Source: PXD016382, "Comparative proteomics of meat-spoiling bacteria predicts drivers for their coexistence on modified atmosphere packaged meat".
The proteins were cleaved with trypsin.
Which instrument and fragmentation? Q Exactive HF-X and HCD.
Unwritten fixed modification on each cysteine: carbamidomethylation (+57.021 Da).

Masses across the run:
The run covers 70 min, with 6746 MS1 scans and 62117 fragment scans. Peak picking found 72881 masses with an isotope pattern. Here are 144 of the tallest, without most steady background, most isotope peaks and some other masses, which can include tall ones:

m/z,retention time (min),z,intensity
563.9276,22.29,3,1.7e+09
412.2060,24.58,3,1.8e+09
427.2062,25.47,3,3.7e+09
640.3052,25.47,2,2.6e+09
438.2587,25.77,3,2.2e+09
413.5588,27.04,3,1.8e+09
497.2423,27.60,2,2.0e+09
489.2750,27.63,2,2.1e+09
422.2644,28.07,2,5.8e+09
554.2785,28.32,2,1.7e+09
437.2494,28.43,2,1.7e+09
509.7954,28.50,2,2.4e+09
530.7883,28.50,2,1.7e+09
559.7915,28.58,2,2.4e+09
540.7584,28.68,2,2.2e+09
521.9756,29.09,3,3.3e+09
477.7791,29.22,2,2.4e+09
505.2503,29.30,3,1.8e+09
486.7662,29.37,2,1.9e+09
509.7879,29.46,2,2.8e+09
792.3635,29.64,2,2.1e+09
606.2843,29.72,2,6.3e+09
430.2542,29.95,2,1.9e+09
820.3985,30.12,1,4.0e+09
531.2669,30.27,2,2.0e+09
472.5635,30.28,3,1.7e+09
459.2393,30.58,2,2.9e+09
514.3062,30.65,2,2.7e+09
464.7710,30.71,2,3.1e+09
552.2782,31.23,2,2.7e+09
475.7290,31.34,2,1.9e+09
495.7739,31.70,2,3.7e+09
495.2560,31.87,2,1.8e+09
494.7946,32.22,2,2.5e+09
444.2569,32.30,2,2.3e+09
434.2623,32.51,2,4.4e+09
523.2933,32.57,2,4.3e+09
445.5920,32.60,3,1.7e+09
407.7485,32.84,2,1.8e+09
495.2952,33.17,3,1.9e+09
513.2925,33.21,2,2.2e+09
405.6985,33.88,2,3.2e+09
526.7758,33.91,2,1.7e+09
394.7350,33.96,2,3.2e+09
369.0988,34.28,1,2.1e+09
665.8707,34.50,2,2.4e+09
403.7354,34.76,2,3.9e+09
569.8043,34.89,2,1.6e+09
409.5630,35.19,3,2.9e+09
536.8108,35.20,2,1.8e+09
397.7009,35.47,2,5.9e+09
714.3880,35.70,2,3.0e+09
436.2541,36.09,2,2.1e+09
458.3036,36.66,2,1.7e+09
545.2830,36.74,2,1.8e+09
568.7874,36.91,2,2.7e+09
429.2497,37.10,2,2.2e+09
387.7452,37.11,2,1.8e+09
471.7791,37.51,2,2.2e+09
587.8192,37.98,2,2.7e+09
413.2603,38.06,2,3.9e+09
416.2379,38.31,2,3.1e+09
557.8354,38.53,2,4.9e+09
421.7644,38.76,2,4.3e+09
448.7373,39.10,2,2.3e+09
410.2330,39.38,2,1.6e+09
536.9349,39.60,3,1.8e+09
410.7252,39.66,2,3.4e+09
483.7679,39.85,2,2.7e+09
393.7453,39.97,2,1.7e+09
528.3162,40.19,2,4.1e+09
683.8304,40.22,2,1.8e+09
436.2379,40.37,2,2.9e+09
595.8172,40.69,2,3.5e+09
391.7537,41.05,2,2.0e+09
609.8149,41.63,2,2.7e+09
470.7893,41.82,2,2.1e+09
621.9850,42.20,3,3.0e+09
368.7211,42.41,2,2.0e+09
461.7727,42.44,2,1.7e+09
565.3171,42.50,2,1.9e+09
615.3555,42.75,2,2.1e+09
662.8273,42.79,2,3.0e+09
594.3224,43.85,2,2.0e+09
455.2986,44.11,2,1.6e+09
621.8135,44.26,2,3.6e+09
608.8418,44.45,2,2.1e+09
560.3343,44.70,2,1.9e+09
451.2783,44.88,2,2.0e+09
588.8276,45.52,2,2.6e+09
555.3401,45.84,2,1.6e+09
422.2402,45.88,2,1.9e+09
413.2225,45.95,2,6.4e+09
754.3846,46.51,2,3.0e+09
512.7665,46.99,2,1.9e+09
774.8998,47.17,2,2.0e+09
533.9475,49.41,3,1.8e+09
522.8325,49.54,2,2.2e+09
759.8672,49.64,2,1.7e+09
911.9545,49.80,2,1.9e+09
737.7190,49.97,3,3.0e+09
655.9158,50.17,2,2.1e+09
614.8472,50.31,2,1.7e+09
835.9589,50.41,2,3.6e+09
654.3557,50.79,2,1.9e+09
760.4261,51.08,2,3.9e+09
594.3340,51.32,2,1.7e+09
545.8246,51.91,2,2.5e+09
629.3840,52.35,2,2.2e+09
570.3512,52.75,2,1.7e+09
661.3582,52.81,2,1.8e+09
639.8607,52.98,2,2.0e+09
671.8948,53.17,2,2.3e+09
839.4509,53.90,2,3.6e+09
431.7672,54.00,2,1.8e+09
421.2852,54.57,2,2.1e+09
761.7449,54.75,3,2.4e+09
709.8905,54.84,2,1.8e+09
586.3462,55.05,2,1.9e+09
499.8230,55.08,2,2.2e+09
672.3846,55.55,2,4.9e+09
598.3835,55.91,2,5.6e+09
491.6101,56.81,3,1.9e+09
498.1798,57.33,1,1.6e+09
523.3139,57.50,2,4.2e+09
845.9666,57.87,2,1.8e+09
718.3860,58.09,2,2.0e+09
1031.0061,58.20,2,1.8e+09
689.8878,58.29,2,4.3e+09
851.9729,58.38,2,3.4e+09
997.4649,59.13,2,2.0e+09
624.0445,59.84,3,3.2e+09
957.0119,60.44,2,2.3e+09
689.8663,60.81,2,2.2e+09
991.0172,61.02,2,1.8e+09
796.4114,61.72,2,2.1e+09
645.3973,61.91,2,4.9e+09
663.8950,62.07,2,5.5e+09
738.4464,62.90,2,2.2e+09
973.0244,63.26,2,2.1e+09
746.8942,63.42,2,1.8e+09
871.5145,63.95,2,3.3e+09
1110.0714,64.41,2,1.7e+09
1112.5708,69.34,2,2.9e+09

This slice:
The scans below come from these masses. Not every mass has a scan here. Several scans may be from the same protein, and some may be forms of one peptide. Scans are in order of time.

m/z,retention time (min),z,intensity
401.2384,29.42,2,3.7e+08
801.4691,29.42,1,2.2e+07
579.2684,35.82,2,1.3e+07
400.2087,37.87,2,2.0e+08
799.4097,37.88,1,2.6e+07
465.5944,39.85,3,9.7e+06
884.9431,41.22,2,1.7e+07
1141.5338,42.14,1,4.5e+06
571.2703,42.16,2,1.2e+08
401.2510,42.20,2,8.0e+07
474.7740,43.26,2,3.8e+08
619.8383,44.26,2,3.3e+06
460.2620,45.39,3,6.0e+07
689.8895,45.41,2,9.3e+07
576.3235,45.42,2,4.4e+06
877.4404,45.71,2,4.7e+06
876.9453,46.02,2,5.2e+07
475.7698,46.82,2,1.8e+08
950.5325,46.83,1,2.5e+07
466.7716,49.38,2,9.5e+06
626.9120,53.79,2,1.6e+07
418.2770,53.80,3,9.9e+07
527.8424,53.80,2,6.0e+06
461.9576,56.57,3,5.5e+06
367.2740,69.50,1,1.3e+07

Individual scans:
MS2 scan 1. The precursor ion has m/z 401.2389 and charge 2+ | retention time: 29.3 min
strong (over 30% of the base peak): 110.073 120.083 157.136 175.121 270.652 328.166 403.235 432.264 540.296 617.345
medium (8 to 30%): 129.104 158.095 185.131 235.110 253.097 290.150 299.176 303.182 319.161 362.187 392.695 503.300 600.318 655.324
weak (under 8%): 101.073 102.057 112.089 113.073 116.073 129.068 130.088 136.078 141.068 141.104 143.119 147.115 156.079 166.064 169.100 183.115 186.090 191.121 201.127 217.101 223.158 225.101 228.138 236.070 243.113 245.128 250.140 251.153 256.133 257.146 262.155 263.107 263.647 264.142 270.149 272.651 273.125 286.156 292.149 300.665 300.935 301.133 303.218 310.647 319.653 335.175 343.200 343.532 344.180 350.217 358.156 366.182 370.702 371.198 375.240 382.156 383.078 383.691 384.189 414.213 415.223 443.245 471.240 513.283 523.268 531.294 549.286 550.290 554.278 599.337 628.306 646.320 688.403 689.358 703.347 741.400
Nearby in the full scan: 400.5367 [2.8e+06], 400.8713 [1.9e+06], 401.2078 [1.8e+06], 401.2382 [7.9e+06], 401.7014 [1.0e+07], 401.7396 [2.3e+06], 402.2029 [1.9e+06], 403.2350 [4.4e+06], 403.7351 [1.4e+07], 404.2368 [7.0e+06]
Ion assignments: {"617.345": "y6", "157.136": "a2", "175.121": "y1", "432.264": "y4", "503.300": "y5", "185.131": "b2", "600.318": "y6-NH3", "158.095": "y1-NH3", "299.176": "b3", "262.155": "y2", "245.128": "y2-NH3", "243.113": "int NAG", "112.089": "Imm-R-NH3", "375.240": "y3", "599.337": "y6-H2O", "300.665": "y6-NH3²⁺"}
Sequences that fit: {"AINAGISR": "secure, 99%"}

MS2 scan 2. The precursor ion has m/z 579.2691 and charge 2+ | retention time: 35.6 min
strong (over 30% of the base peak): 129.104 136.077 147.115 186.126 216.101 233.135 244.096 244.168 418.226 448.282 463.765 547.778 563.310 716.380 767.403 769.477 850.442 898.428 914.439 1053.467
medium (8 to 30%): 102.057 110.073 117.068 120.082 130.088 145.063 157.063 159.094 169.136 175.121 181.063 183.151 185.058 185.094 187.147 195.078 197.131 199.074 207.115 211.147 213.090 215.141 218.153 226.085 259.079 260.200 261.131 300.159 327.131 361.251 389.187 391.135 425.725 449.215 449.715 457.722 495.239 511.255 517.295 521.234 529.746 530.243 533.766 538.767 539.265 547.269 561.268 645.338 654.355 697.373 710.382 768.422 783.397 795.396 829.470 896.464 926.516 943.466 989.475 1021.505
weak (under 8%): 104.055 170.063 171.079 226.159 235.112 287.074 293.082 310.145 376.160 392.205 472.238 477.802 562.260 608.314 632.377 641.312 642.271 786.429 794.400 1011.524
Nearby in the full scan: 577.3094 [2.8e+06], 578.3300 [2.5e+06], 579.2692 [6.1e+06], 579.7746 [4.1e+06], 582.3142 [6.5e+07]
Ion assignments: {"129.104": "y1-H2O", "767.403": "y7", "147.115": "y1", "216.101": "a2", "914.439": "y8", "244.096": "b2", "563.310": "y5", "850.442": "y8-CH4SO", "448.282": "y4", "130.088": "y1-NH3", "226.085": "b2-H2O", "260.200": "y2", "710.382": "y6", "102.057": "Imm-E", "425.725": "y8-CH4SO²⁺", "547.269": "precursor-CH4SO²⁺", "120.082": "Imm-F", "449.215": "y8-NH3²⁺", "361.251": "y3", "391.135": "b3", "457.722": "y8²⁺", "104.055": "Imm-M"}
Sequences that fit: {"NEM(ox)GFDSTLK": "secure, 99%"}
Probably co-isolated: M(ox)IDEHVGWR/2 at m/z 579.78, with y1 175.121, b2 261.131, b3 376.160, y3 418.226, y4 517.295, y5 654.355, y6 783.397, y7 898.428

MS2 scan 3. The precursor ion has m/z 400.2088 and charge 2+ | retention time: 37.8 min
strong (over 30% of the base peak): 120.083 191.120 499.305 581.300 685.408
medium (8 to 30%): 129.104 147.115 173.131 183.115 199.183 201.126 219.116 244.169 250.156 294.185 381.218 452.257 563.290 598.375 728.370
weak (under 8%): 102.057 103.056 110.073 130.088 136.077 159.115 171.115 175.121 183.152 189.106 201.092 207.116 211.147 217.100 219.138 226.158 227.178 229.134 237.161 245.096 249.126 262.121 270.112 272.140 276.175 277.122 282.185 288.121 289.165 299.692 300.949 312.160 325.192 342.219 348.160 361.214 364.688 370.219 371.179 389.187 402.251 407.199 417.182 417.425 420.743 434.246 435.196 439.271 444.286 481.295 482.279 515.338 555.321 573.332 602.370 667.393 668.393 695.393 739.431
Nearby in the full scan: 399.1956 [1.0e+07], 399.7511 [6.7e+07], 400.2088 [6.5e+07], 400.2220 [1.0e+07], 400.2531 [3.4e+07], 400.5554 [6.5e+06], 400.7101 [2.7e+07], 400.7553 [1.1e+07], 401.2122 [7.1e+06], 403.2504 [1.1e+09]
Ion assignments: {"120.083": "Imm-F", "191.120": "a2", "581.300": "y5", "452.257": "y4", "219.116": "b2", "563.290": "y5-H2O", "381.218": "y3", "728.370": "y6", "147.115": "y1", "294.185": "y2", "129.104": "y1-H2O", "270.112": "int EAS-H2O", "249.126": "int FE-CO", "277.122": "int FE", "130.088": "y1-NH3", "288.121": "int EAS", "364.688": "y6²⁺", "434.246": "y4-H2O", "276.175": "y2-H2O", "348.160": "b3", "435.196": "int FEAS", "102.057": "Imm-E"}
Sequences that fit: {"AFEASFK": "secure, 99%"}
Probably co-isolated: FNPTHSINIR/3 at m/z 400.22, with y1 175.121, b2 262.121, y3 402.251, y4 515.338, y5 602.370, y6 739.431

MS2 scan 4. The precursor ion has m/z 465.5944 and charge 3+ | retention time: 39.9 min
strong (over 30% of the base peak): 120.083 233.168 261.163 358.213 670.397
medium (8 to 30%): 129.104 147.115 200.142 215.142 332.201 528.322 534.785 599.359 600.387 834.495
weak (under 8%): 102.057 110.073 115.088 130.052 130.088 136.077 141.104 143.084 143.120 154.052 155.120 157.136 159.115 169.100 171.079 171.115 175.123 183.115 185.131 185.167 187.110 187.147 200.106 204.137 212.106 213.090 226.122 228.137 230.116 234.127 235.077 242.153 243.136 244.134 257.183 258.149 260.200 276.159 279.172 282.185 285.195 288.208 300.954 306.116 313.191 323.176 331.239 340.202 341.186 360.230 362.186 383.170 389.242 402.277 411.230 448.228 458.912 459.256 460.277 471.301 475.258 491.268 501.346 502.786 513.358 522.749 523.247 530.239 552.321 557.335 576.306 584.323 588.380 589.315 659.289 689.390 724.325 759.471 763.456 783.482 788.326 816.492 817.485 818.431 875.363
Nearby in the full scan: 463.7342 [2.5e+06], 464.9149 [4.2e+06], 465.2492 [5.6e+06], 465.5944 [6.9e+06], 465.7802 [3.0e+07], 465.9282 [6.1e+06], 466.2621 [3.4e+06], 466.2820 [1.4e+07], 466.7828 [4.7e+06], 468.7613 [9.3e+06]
Ion assignments: {"200.142": "a2", "600.387": "y5", "534.785": "y9²⁺", "834.495": "y7", "763.456": "y6", "228.137": "b2", "513.358": "y4", "502.786": "y9-CH4SO²⁺", "136.077": "Imm-Y", "175.123": "y1", "584.323": "y10²⁺", "552.321": "y10-CH4SO²⁺", "491.268": "y8²⁺", "257.183": "y4²⁺"}
Sequences that fit: {"NIVSM(ox)AYSPLKR": "probable, 90%"}
Probably co-isolated: FIAAGIPNK/2 at m/z 465.78, with y1 147.115, b2 261.163, b3 332.201, y3 358.213, y4 471.301, y5 528.322, y6 599.359, b7 670.397, y8 783.482

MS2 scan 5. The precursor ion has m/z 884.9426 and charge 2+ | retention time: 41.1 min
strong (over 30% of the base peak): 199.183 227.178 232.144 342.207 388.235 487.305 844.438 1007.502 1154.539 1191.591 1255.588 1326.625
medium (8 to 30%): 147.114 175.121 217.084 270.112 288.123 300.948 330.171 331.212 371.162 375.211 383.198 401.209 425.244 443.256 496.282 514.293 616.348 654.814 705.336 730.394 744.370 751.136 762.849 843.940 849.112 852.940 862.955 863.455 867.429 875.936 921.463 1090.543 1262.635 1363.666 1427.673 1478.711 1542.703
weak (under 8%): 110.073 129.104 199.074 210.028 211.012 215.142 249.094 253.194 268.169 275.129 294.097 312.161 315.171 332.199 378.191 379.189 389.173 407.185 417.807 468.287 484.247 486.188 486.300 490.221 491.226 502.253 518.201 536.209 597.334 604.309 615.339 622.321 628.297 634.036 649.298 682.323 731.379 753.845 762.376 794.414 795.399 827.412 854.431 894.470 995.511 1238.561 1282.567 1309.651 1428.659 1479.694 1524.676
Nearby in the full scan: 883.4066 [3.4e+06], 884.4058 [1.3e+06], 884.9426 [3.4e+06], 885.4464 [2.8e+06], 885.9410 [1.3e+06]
Ion assignments: {"388.235": "y4", "199.183": "a2", "232.144": "y2", "1007.502": "y9", "1255.588": "y11", "844.438": "y8", "1154.539": "y10", "487.305": "y5", "1191.591": "y11-CH4SO", "227.178": "b2", "342.207": "b3", "1326.625": "y12", "1542.703": "y14", "730.394": "y7", "270.112": "int DTA-H2O", "443.256": "b4", "1090.543": "y10-CH4SO", "875.936": "precursor-H2O²⁺", "401.209": "int IDTA", "331.212": "y3", "616.348": "y6", "1262.635": "y12-CH4SO", "217.084": "int DT", "175.121": "y1", "1478.711": "y14-CH4SO", "762.849": "y14-H2O²⁺", "288.123": "int DTA", "1427.673": "y13", "496.282": "b5-H2O", "514.293": "b5", "852.940": "precursor-CH4SO²⁺", "425.244": "b4-H2O", "330.171": "int IDT", "705.336": "y13-H2O²⁺", "744.370": "b7-H2O", "654.814": "y12-H2O²⁺", "312.161": "int IDT-H2O", "486.300": "a5", "389.173": "int DTAT", "615.339": "b6", "628.297": "y11²⁺", "597.334": "b6-H2O", "249.094": "int TM(ox)", "762.376": "b7", "1238.561": "y11-NH3", "1282.567": "b11", "827.412": "y8-NH3", "199.074": "int DT-H2O"}
Sequences that fit: {"LIDTATM(ox)YNNEVGVGR": "secure, 99%"}

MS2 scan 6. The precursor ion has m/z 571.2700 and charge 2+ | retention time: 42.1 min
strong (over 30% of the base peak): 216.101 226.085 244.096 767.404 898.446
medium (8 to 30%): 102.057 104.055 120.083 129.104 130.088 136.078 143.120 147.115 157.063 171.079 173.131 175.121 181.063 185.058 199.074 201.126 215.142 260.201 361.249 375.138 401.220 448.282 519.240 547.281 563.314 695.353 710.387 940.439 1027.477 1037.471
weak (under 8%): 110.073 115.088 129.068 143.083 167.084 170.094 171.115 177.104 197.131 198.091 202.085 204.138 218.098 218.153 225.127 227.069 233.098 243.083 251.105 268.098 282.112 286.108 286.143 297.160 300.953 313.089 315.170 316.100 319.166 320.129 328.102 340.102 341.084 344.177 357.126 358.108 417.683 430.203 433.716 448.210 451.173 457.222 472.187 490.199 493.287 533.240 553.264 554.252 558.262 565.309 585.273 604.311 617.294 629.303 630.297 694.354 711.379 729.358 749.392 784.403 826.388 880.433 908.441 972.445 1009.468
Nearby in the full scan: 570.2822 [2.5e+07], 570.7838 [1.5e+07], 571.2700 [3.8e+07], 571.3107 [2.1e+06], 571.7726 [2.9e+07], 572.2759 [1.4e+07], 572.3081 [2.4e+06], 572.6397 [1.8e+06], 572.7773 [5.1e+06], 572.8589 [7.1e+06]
Compared with scan 2, the neutral mass is about 16.00 Da lighter. Recurring here: scan 2's b2, y1, y2, y3, y4, y5, y6 and y7. Moved by the same mass: scan 2's b3 to 375.138, y8 to 898.446.
Ion assignments: {"767.404": "y7", "898.446": "y8", "216.101": "a2", "244.096": "b2", "226.085": "b2-H2O", "448.282": "y4", "563.314": "y5", "102.057": "Imm-E", "104.055": "Imm-M", "147.115": "y1", "375.138": "b3", "129.104": "y1-H2O", "120.083": "Imm-F", "710.387": "y6", "215.142": "int TL", "260.201": "y2", "361.249": "y3", "130.088": "y1-NH3", "197.131": "int TL-H2O", "358.108": "b3-NH3", "320.129": "int GFD", "227.069": "b2-NH3", "451.173": "int MGFD", "749.392": "y7-H2O", "880.433": "y8-H2O", "357.126": "b3-H2O"}
Sequences that fit: {"NEMGFDSTLK": "secure, 99%"}
Probably co-isolated: ISNMFVEDGK/2 at m/z 570.28, with b2 201.126, y2 204.138, b3 315.170, y3 319.166, y4 448.210, y5 547.281, y6 694.354

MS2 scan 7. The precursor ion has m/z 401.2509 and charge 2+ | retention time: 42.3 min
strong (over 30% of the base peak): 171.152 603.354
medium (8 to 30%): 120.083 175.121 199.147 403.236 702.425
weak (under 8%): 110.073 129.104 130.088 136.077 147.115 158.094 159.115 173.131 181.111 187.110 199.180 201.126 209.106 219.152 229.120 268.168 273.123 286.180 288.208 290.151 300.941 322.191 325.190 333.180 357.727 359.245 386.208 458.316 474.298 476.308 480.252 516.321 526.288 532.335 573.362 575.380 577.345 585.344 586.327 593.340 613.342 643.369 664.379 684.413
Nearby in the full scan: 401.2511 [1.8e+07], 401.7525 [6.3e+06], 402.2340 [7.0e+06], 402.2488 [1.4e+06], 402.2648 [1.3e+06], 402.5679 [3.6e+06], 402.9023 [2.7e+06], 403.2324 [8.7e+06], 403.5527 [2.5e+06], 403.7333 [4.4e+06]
Ion assignments: {"603.354": "y5", "171.152": "a2", "175.121": "y1", "199.147": "b2", "702.425": "y6", "403.236": "y3", "516.321": "y4", "173.131": "int SL-CO", "201.126": "int SL", "187.110": "int VS", "273.123": "y2-NH3", "386.208": "y3-NH3", "159.115": "int VS-CO", "229.120": "int LD", "684.413": "y6-H2O", "268.168": "b3-H2O", "290.151": "y2", "158.094": "y1-NH3", "286.180": "b3", "585.344": "y5-H2O", "586.327": "y5-NH3"}
Sequences that fit: {"VVSLLDR": "secure, 99%"}

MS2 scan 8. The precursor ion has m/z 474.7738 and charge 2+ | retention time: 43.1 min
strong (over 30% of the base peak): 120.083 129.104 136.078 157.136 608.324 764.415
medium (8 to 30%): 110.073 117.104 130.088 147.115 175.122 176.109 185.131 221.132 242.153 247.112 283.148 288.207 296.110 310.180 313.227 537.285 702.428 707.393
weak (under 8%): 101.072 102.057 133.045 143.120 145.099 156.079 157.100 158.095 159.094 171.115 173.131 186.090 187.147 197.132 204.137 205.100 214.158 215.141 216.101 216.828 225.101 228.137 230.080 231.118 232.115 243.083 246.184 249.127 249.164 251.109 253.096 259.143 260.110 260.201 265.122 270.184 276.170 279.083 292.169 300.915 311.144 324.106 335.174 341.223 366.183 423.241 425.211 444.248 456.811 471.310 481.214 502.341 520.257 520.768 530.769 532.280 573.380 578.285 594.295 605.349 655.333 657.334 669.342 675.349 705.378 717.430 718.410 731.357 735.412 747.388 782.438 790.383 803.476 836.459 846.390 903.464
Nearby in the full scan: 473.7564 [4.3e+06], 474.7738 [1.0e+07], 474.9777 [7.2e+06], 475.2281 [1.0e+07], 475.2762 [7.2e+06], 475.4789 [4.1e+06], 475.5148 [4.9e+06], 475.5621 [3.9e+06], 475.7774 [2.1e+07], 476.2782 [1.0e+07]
Ion assignments: {"764.415": "y7", "157.136": "a2", "608.324": "y5", "120.083": "Imm-F", "129.104": "int GV-CO", "185.131": "b2", "242.153": "b3", "537.285": "y4", "175.122": "y1", "313.227": "a4", "221.132": "int FT-CO", "707.393": "y6", "143.120": "int LG-CO", "157.100": "int GV", "231.118": "int FT-H2O", "747.388": "y7-NH3", "249.127": "int FT", "214.158": "a3", "423.241": "y3", "171.115": "int LG", "158.095": "y1-NH3", "186.090": "int AN", "276.170": "y2", "520.257": "y4-NH3", "228.137": "int GVA", "270.184": "int LGV", "341.223": "b4", "259.143": "y2-NH3"}
Sequences that fit: {"ALGVANFTR": "secure, 99%"}

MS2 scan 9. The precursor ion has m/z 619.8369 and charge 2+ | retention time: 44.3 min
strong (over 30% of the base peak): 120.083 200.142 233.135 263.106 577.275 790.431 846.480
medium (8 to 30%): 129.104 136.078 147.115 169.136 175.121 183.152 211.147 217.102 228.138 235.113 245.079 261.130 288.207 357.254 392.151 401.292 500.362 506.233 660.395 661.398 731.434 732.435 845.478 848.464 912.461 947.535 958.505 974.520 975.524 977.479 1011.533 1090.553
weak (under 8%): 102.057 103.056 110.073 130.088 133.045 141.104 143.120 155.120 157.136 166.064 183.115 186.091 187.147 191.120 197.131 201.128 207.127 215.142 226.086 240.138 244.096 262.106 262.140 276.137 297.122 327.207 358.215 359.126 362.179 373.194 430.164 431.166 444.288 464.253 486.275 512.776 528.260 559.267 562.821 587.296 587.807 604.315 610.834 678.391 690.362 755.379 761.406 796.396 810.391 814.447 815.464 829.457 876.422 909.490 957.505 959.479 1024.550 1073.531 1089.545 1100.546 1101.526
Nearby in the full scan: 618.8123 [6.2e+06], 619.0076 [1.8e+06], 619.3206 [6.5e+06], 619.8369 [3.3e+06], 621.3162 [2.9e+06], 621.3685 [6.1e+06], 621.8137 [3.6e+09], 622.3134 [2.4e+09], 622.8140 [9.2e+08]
Relative to scan 4, this peptide measures about 156.10 Da lighter. Recurring here: that scan's b2. Moved by the same mass: that scan's y4 to 357.254 (y3 here), y5 to 444.288 (y4 here), y7 to 678.391 (y6 here).
Ion assignments: {"200.142": "a2", "228.138": "b2", "1011.533": "y9", "947.535": "y9-CH4SO", "912.461": "y8", "848.464": "y8-CH4SO", "129.104": "y1-H2O", "357.254": "y3", "147.115": "y1", "136.078": "Imm-Y", "327.207": "b3", "610.834": "precursor-H2O²⁺", "444.288": "y4", "130.088": "y1-NH3", "678.391": "y6"}
Sequences that fit: {"NIVSM(ox)AYSPLK": "probable, 90%"}
Probably co-isolated: FDENACVIIR/2 at m/z 618.81, with y1 175.121, b2 263.106, y2 288.207, b3 392.151, y3 401.292, y4 500.362, y5 660.395, y6 731.434, y7 845.478, y8 974.520, y9 1089.545

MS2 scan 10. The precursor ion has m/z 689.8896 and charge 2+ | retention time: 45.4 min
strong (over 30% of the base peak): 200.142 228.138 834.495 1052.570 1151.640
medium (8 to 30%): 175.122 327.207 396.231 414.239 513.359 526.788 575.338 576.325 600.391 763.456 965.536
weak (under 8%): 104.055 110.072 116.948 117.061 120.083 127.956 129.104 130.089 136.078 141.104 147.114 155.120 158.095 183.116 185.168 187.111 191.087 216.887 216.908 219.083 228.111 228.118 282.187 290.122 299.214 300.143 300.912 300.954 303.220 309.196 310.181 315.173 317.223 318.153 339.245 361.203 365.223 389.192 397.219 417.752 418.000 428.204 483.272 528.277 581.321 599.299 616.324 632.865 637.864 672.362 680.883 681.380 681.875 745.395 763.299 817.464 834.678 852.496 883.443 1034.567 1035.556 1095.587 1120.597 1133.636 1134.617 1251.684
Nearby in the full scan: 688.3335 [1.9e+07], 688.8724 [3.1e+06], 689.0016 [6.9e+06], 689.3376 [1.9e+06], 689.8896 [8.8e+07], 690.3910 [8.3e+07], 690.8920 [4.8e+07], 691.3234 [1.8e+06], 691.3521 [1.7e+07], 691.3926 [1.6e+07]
Compared with scan 4, the neutral mass is about 16.00 Da lighter. The peaks in common include scan 4's b2, y1, y4, y5, y6 and y7. Moved by the same mass, divided by the ion's charge: scan 4's y8²⁺ to 483.272, y9²⁺ to 526.788, y10²⁺ to 576.325.
Ion assignments: {"200.142": "a2", "228.138": "b2", "1052.570": "y9", "1151.640": "y10", "834.495": "y7", "763.456": "y6", "327.207": "b3", "576.325": "y10²⁺", "965.536": "y8", "600.391": "y5", "175.122": "y1", "526.788": "y9²⁺", "513.359": "y4", "396.231": "b4-H2O", "414.239": "b4", "483.272": "y8²⁺", "681.875": "precursor-NH3²⁺ M+1", "681.380": "precursor-NH3²⁺", "187.111": "int VS", "104.055": "Imm-M", "616.324": "b6", "300.143": "int VSM-H2O", "389.192": "int VSMA", "632.865": "y11²⁺", "599.299": "b6-NH3", "136.078": "Imm-Y", "339.245": "int PLK", "310.181": "b3-NH3", "1134.617": "y10-NH3", "1133.636": "y10-H2O", "309.196": "b3-H2O", "680.883": "precursor-H2O²⁺", "303.220": "y2", "299.214": "a3", "417.752": "y7²⁺", "191.087": "int SM-CO", "290.122": "int SMA", "1034.567": "y9-H2O", "158.095": "y1-NH3", "318.153": "int VSM", "817.464": "y7-NH3", "219.083": "int SM"}
Sequences that fit: {"NIVSMAYSPLKR": "secure, 99%"}

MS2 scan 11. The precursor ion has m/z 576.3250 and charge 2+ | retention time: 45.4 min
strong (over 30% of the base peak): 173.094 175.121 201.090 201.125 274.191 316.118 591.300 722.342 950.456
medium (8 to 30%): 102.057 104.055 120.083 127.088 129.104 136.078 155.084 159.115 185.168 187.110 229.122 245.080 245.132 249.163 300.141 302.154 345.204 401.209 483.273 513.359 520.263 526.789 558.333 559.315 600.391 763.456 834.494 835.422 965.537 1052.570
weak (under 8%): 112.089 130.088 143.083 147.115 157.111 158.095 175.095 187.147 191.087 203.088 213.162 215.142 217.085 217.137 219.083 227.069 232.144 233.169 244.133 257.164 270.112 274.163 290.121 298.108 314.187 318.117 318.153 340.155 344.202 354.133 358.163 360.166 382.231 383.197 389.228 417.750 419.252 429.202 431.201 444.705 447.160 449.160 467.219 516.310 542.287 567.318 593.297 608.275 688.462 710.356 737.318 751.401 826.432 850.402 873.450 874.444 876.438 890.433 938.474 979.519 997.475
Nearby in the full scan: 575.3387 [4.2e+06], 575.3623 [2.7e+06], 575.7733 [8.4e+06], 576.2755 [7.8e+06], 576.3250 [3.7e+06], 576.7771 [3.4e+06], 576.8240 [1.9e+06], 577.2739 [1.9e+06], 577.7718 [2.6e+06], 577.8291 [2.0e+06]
Relative to scan 10, the neutral mass is about 227.13 Da lighter. The two peak together, so the shorter may have broken off the longer in the ion source. The peaks in common include scan 10's y5, y6, y7, y7²⁺, y8, y8²⁺, y9 and y9²⁺. Moved by the same mass: that scan's b4 to 187.110 (b2 here).
Ion assignments: {"175.121": "y1", "763.456": "y6", "834.494": "y7", "600.391": "y5", "104.055": "Imm-M", "136.078": "Imm-Y", "965.537": "y8", "526.789": "y9²⁺", "483.273": "y8²⁺", "187.110": "b2", "513.359": "y4", "159.115": "a2", "300.141": "b3-H2O", "1052.570": "y9", "417.750": "y7²⁺", "290.121": "int SMA", "158.095": "y1-NH3", "318.153": "b3", "567.318": "precursor-H2O²⁺", "382.231": "y6²⁺", "112.089": "Imm-R-NH3", "157.111": "y1-H2O"}
Sequences that fit: {"VSMAYSPLKR": "secure, 99%"}

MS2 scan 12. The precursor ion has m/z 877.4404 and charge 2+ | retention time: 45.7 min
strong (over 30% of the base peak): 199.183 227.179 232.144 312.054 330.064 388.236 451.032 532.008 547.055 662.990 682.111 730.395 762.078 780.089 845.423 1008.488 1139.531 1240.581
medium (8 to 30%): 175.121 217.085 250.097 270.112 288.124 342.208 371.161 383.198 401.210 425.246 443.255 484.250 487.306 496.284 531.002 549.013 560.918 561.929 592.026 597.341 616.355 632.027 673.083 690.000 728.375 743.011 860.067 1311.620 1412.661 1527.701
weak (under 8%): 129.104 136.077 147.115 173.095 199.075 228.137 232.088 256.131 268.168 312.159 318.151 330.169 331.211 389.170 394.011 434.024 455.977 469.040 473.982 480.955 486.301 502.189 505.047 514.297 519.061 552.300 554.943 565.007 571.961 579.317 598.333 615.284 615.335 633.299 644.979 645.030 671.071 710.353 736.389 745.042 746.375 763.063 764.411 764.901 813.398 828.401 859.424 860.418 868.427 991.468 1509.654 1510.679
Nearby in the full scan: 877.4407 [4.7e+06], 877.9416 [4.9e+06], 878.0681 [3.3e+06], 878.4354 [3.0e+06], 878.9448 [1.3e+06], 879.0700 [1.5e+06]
Compared with scan 5, the neutral mass is about 15.00 Da lighter. Recurring here: that scan's b5, y1, y2, y3, y4, y5, y6 and y7. Shifted by that mass: scan 5's y10 to 1139.531, y11 to 1240.581, y12 to 1311.620, y13 to 1412.661, y14 to 1527.701.
Ion assignments: {"1008.488": "y9", "199.183": "a2", "845.423": "y8", "1240.581": "y11", "730.395": "y7", "1139.531": "y10", "388.236": "y4", "227.179": "b2", "232.144": "y2", "342.208": "b3", "1311.620": "y12", "1527.701": "y14", "487.306": "y5", "401.210": "int IDTA", "443.255": "b4", "270.112": "int DTA-H2O", "175.121": "y1", "616.355": "y6", "288.124": "int DTA", "1412.661": "y13", "496.284": "b5-H2O", "425.246": "b4-H2O", "728.375": "b7-H2O", "330.169": "int IDT", "514.297": "b5", "389.170": "int DTAT", "312.159": "int IDT-H2O", "136.077": "Imm-Y", "828.401": "y8-NH3", "486.301": "a5", "1510.679": "y14-NH3", "991.468": "y9-NH3", "331.211": "y3", "868.427": "precursor-H2O²⁺"}
Sequences that fit: {"LIDTATMYN(deam)NEVGVGR": "probable, 95%"}

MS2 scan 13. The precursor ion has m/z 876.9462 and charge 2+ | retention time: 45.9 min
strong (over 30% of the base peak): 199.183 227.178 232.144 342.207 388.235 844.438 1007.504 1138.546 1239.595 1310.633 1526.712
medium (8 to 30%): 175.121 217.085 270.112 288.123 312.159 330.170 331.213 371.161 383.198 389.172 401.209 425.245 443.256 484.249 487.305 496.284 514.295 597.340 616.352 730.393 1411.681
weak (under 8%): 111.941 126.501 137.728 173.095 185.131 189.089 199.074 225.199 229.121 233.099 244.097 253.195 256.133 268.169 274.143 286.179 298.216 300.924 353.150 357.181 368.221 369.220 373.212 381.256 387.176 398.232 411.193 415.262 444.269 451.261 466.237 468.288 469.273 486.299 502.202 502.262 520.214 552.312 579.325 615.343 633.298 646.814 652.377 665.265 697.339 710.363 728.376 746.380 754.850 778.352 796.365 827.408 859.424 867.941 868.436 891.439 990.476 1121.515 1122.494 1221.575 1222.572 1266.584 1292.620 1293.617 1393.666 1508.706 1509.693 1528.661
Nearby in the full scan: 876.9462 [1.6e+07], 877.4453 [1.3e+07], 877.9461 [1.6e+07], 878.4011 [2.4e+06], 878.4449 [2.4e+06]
Against scan 12, this peptide measures about 0.99 Da lighter. The peaks in common include scan 12's b5, y1, y2, y3, y4, y5, y6 and y7. Moved by the same mass: that scan's y8 to 844.438, y9 to 1007.504, y10 to 1138.546, y11 to 1239.595, y12 to 1310.633.
Ion assignments: {"1007.504": "y9", "1239.595": "y11", "199.183": "a2", "388.235": "y4", "232.144": "y2", "1138.546": "y10", "844.438": "y8", "227.178": "b2", "1526.712": "y14", "342.207": "b3", "1310.633": "y12", "487.305": "y5", "730.393": "y7", "401.209": "int IDTA", "443.256": "b4", "270.112": "int DTA-H2O", "217.085": "int DT", "1411.681": "y13", "616.352": "y6", "288.123": "int DTA", "425.245": "b4-H2O", "514.295": "b5", "496.284": "b5-H2O", "312.159": "int IDT-H2O", "331.213": "y3", "389.172": "int DTAT", "175.121": "y1", "330.170": "int IDT", "728.376": "b7-H2O", "615.343": "b6", "1222.572": "y11-NH3", "1509.693": "y14-NH3", "486.299": "a5", "1508.706": "y14-H2O", "199.074": "int DT-H2O", "173.095": "int TA", "990.476": "y9-NH3", "868.436": "precursor-NH3²⁺", "746.380": "b7", "274.143": "int TAT", "697.339": "y13-H2O²⁺", "1293.617": "y12-NH3", "1292.620": "y12-H2O", "754.850": "y14-H2O²⁺", "827.408": "y8-NH3", "867.941": "precursor-H2O²⁺", "229.121": "int ID", "256.133": "int TAT-H2O", "1221.575": "y11-H2O", "189.089": "int DT-CO", "1121.515": "y10-NH3", "891.439": "b8-H2O", "646.814": "y12-H2O²⁺", "415.262": "a4", "233.099": "int TM", "244.097": "int NE", "1266.584": "b11", "1393.666": "y13-H2O"}
Sequences that fit: {"LIDTATMYNNEVGVGR": "secure, 99%"}

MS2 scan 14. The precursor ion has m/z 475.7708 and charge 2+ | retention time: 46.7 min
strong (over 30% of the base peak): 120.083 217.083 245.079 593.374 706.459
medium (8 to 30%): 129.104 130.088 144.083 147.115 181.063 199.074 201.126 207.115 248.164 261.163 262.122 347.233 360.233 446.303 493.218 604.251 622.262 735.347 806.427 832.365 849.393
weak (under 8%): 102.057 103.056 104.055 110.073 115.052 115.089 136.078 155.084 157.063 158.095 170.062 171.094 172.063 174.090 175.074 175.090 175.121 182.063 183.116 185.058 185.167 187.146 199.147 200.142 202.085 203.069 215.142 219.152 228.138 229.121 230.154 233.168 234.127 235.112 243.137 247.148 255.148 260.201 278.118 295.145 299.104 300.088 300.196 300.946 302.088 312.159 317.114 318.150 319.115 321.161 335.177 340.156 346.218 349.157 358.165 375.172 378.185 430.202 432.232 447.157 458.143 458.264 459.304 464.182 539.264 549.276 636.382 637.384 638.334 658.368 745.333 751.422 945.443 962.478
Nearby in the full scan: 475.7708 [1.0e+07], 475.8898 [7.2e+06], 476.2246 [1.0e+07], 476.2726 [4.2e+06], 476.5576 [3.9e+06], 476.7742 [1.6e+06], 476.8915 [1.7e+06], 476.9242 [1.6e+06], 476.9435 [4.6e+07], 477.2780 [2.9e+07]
Ion assignments: {"120.083": "Imm-F", "217.083": "a2", "245.079": "b2", "593.374": "y5", "706.459": "y6", "248.164": "y2", "147.115": "y1", "347.233": "y3", "129.104": "y1-H2O", "446.303": "y4", "261.163": "int LF", "360.233": "int LFV", "130.088": "y1-NH3", "201.126": "int VT", "358.165": "b3", "102.057": "Imm-E", "247.148": "int FV", "233.168": "int LF-CO", "230.154": "y2-H2O", "215.142": "y4-NH3²⁺", "183.116": "int VT-H2O", "243.137": "int EL", "219.152": "int FV-CO", "346.218": "int FVV", "459.304": "int LFVV", "340.156": "b3-H2O", "300.196": "int VVT", "199.147": "int VV"}
Sequences that fit: {"DELFVVTK": "secure, 99%"}

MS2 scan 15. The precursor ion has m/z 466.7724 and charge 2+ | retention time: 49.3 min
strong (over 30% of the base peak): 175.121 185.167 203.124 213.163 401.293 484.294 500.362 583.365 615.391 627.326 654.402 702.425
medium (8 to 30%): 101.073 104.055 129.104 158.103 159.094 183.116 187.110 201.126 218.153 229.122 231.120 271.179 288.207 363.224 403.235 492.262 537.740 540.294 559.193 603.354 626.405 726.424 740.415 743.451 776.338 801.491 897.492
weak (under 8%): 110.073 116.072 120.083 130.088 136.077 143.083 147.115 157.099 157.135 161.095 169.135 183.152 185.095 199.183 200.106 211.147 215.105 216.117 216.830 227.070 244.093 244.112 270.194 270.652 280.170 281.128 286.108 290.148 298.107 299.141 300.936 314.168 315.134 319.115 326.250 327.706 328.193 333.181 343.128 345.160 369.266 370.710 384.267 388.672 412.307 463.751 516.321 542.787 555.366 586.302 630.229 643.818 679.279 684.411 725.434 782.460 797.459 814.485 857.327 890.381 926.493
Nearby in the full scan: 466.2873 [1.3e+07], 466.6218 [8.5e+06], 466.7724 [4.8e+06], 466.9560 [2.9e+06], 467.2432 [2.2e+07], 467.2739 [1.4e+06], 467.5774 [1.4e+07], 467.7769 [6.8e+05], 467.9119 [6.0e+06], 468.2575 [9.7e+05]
Relative to scan 7, this peptide measures about 131.04 Da heavier. Shared peaks include that scan's y1, y2, y3, y4, y5 and y6.
Ion assignments: {"203.124": "a2", "702.425": "y6", "175.121": "y1", "603.354": "y5", "740.415": "b7-H2O", "231.120": "b2", "104.055": "Imm-M", "403.235": "y3", "801.491": "y7", "516.321": "y4", "290.148": "y2", "684.411": "y6-H2O"}
Sequences that fit: {"MVVSLLDR": "secure, 99%"}

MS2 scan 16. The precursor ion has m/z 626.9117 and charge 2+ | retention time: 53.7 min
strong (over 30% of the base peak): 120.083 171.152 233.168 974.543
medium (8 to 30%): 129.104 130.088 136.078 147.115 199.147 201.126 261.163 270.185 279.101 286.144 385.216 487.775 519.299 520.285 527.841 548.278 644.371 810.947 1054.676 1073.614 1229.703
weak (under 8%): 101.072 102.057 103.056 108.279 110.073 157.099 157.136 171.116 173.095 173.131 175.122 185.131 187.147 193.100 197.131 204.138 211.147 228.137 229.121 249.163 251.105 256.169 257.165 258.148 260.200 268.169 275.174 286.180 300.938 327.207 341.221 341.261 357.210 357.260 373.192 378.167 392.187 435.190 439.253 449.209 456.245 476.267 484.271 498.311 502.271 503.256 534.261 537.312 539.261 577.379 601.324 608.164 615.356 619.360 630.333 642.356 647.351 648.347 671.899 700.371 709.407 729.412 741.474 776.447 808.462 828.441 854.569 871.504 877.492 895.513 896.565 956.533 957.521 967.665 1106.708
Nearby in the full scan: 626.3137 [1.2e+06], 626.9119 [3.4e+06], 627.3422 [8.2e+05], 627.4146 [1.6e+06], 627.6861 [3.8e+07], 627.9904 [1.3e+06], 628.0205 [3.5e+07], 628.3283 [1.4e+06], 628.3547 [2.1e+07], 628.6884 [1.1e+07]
Compared with scan 7, this peptide measures about 451.32 Da heavier. Shared peaks include scan 7's b2 and b3. Moved by the same mass: scan 7's y2 to 741.474 (y6 here), y5 to 1054.676 (y9 here).
Ion assignments: {"171.152": "a2", "1054.676": "y9", "147.115": "y1", "129.104": "y1-H2O", "199.147": "b2", "527.841": "y9²⁺", "130.088": "y1-NH3", "268.169": "b3-H2O", "896.565": "b8", "577.379": "y10²⁺", "286.180": "b3", "741.474": "y6", "1106.708": "b10", "260.200": "y2"}
Sequences that fit: {"VVSLLDRLPLK": "secure, 99%"}
Probably co-isolated: FLYDLGVVPTKEPFQK/3 at m/z 627.68, with b2 261.163, y2 275.174, y4 519.299, b4 539.261, y5 648.347, y7 877.492, y8 974.543, y9 1073.614, y11 1229.703

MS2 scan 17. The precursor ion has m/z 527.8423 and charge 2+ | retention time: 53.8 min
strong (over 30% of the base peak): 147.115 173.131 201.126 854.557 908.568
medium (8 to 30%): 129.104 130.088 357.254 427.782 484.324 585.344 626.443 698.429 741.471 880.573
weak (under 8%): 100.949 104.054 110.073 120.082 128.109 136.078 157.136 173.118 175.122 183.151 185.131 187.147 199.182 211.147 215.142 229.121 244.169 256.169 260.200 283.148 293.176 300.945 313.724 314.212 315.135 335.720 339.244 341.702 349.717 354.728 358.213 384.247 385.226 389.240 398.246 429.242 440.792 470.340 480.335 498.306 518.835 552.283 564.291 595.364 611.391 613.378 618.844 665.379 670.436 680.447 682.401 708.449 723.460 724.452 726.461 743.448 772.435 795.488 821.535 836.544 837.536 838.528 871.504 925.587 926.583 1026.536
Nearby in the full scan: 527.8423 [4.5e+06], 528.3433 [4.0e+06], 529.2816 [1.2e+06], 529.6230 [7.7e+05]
Against scan 16, this peptide measures about 198.14 Da lighter. The two peak together, so the shorter may have broken off the longer in the ion source. Shared peaks include scan 16's y1, y2 and y6. Moved by the same mass: that scan's b8 to 698.429 (b6 here), b10 to 908.568 (b8 here).
Ion assignments: {"173.131": "a2", "854.557": "y7", "147.115": "y1", "201.126": "b2", "908.568": "b8", "698.429": "b6", "130.088": "y1-NH3", "741.471": "y6", "129.104": "y1-H2O", "880.573": "a8", "357.254": "y3", "427.782": "y7²⁺", "585.344": "b5", "484.324": "y8²⁺", "626.443": "y5", "398.246": "b7²⁺", "836.544": "y7-H2O", "670.436": "a6", "349.717": "b6²⁺", "183.151": "int LP-CO", "837.536": "y7-NH3", "211.147": "int LP", "260.200": "y2", "498.306": "int LLDR", "429.242": "b4", "795.488": "b7", "723.460": "y6-H2O", "470.340": "y4", "314.212": "b3", "313.724": "y5²⁺", "724.452": "y6-NH3", "518.835": "precursor-H2O²⁺", "229.121": "int LD", "480.335": "int RLPL", "385.226": "int LDR", "389.240": "b7-H2O²⁺", "293.176": "b5²⁺", "339.244": "y3-H2O"}
Sequences that fit: {"SLLDRLPLK": "secure, 99%"}

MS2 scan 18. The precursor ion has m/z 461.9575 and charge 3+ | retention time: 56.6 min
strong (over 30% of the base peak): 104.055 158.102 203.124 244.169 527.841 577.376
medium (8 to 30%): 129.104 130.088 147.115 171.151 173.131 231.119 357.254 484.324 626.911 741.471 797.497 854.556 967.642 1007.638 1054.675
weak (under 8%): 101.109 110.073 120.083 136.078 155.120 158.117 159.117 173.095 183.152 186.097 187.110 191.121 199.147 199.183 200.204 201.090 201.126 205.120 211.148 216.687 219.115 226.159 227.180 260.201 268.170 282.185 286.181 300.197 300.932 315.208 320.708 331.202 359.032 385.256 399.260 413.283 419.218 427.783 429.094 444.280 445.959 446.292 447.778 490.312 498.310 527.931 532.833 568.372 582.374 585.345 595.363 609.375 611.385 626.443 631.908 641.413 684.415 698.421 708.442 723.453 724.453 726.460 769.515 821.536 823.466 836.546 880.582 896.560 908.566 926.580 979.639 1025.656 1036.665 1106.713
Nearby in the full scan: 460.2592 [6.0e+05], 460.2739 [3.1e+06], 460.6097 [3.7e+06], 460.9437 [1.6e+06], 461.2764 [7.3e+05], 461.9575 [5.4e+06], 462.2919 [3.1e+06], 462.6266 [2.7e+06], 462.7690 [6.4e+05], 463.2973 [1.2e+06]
Compared with scan 16, this peptide measures about 131.04 Da heavier. Shared peaks include scan 16's y1, y2, y6, y9, y9²⁺ and y10²⁺.
Ion assignments: {"203.124": "a2", "577.376": "y10²⁺", "104.055": "Imm-M", "527.841": "y9²⁺", "147.115": "y1", "231.119": "b2", "854.556": "y7", "1054.675": "y9", "626.911": "y11²⁺", "129.104": "y1-H2O", "171.151": "int VV-CO", "741.471": "y6", "484.324": "y8²⁺", "130.088": "y1-NH3", "357.254": "y3", "173.131": "int SL-CO", "967.642": "y8", "282.185": "int VSL-H2O", "187.110": "int VS", "626.443": "y5", "199.147": "int VV", "201.126": "int SL", "159.117": "int VS-CO", "427.783": "y7²⁺", "183.152": "int LP-CO", "568.372": "y10-H2O²⁺", "286.181": "int VVS", "211.148": "int LP", "300.197": "int VSL", "260.201": "y2", "199.183": "int LL-CO", "268.170": "int VVS-H2O", "1036.665": "y9-H2O", "385.256": "y10³⁺", "101.109": "Imm-K", "836.546": "y7-H2O", "413.283": "int VSLL", "227.180": "int LL", "498.310": "int LLDR"}
Sequences that fit: {"MVVSLLDRLPLK": "secure, 99%"}

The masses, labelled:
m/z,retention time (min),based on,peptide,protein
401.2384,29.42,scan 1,AINAGISR,Aldo/keto reductase (A0A2R7ZZE3)
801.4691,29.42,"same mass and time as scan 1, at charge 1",AINAGISR,Aldo/keto reductase (A0A2R7ZZE3)
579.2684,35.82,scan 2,NEM(ox)GFDSTLK,Aldo/keto reductase (A0A2R7ZZE3)
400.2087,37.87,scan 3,AFEASFK,Aldo/keto reductase (A0A2R7ZZE3)
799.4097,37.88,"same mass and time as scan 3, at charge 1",AFEASFK,Aldo/keto reductase (A0A2R7ZZE3)
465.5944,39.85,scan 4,NIVSM(ox)AYSPLKR,Aldo/keto reductase (A0A2R7ZZE3)
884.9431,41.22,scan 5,LIDTATM(ox)YNNEVGVGR,Aldo/keto reductase (A0A2R7ZZE3)
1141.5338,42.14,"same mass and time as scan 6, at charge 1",NEMGFDSTLK,Aldo/keto reductase (A0A2R7ZZE3)
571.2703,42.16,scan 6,NEMGFDSTLK,Aldo/keto reductase (A0A2R7ZZE3)
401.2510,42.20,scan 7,VVSLLDR,Aldo/keto reductase (A0A2R7ZZE3)
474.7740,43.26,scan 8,ALGVANFTR,Aldo/keto reductase (A0A2R7ZZE3)
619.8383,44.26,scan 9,NIVSM(ox)AYSPLK,Aldo/keto reductase (A0A2R7ZZE3)
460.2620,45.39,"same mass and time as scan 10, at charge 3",NIVSMAYSPLKR,Aldo/keto reductase (A0A2R7ZZE3)
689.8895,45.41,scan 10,NIVSMAYSPLKR,Aldo/keto reductase (A0A2R7ZZE3)
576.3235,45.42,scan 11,VSMAYSPLKR,Aldo/keto reductase (A0A2R7ZZE3)
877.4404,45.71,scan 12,LIDTATMYN(deam)NEVGVGR,Aldo/keto reductase (A0A2R7ZZE3)
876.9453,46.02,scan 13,LIDTATMYNNEVGVGR,Aldo/keto reductase (A0A2R7ZZE3)
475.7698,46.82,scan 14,DELFVVTK,Aldo/keto reductase (A0A2R7ZZE3)
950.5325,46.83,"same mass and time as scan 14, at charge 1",DELFVVTK,Aldo/keto reductase (A0A2R7ZZE3)
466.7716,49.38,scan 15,MVVSLLDR,Aldo/keto reductase (A0A2R7ZZE3)
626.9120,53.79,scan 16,VVSLLDRLPLK,Aldo/keto reductase (A0A2R7ZZE3)
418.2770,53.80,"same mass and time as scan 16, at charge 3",VVSLLDRLPLK,Aldo/keto reductase (A0A2R7ZZE3)
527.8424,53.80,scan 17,SLLDRLPLK,Aldo/keto reductase (A0A2R7ZZE3)
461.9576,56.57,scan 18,MVVSLLDRLPLK,Aldo/keto reductase (A0A2R7ZZE3)
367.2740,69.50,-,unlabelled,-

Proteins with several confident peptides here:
- Scans 1, 2, 3, 4, 5, 6, 7, 8, 9, 10, 11, 12, 13, 14, 15, 16, 17 and 18: 14 peptides of Aldo/keto reductase (CKN69_01795, A0A2R7ZZE3). These scans cover residues 1-12, 46-61, 66-81, 85-101, 141-149 and 187-198 of its 266 residues.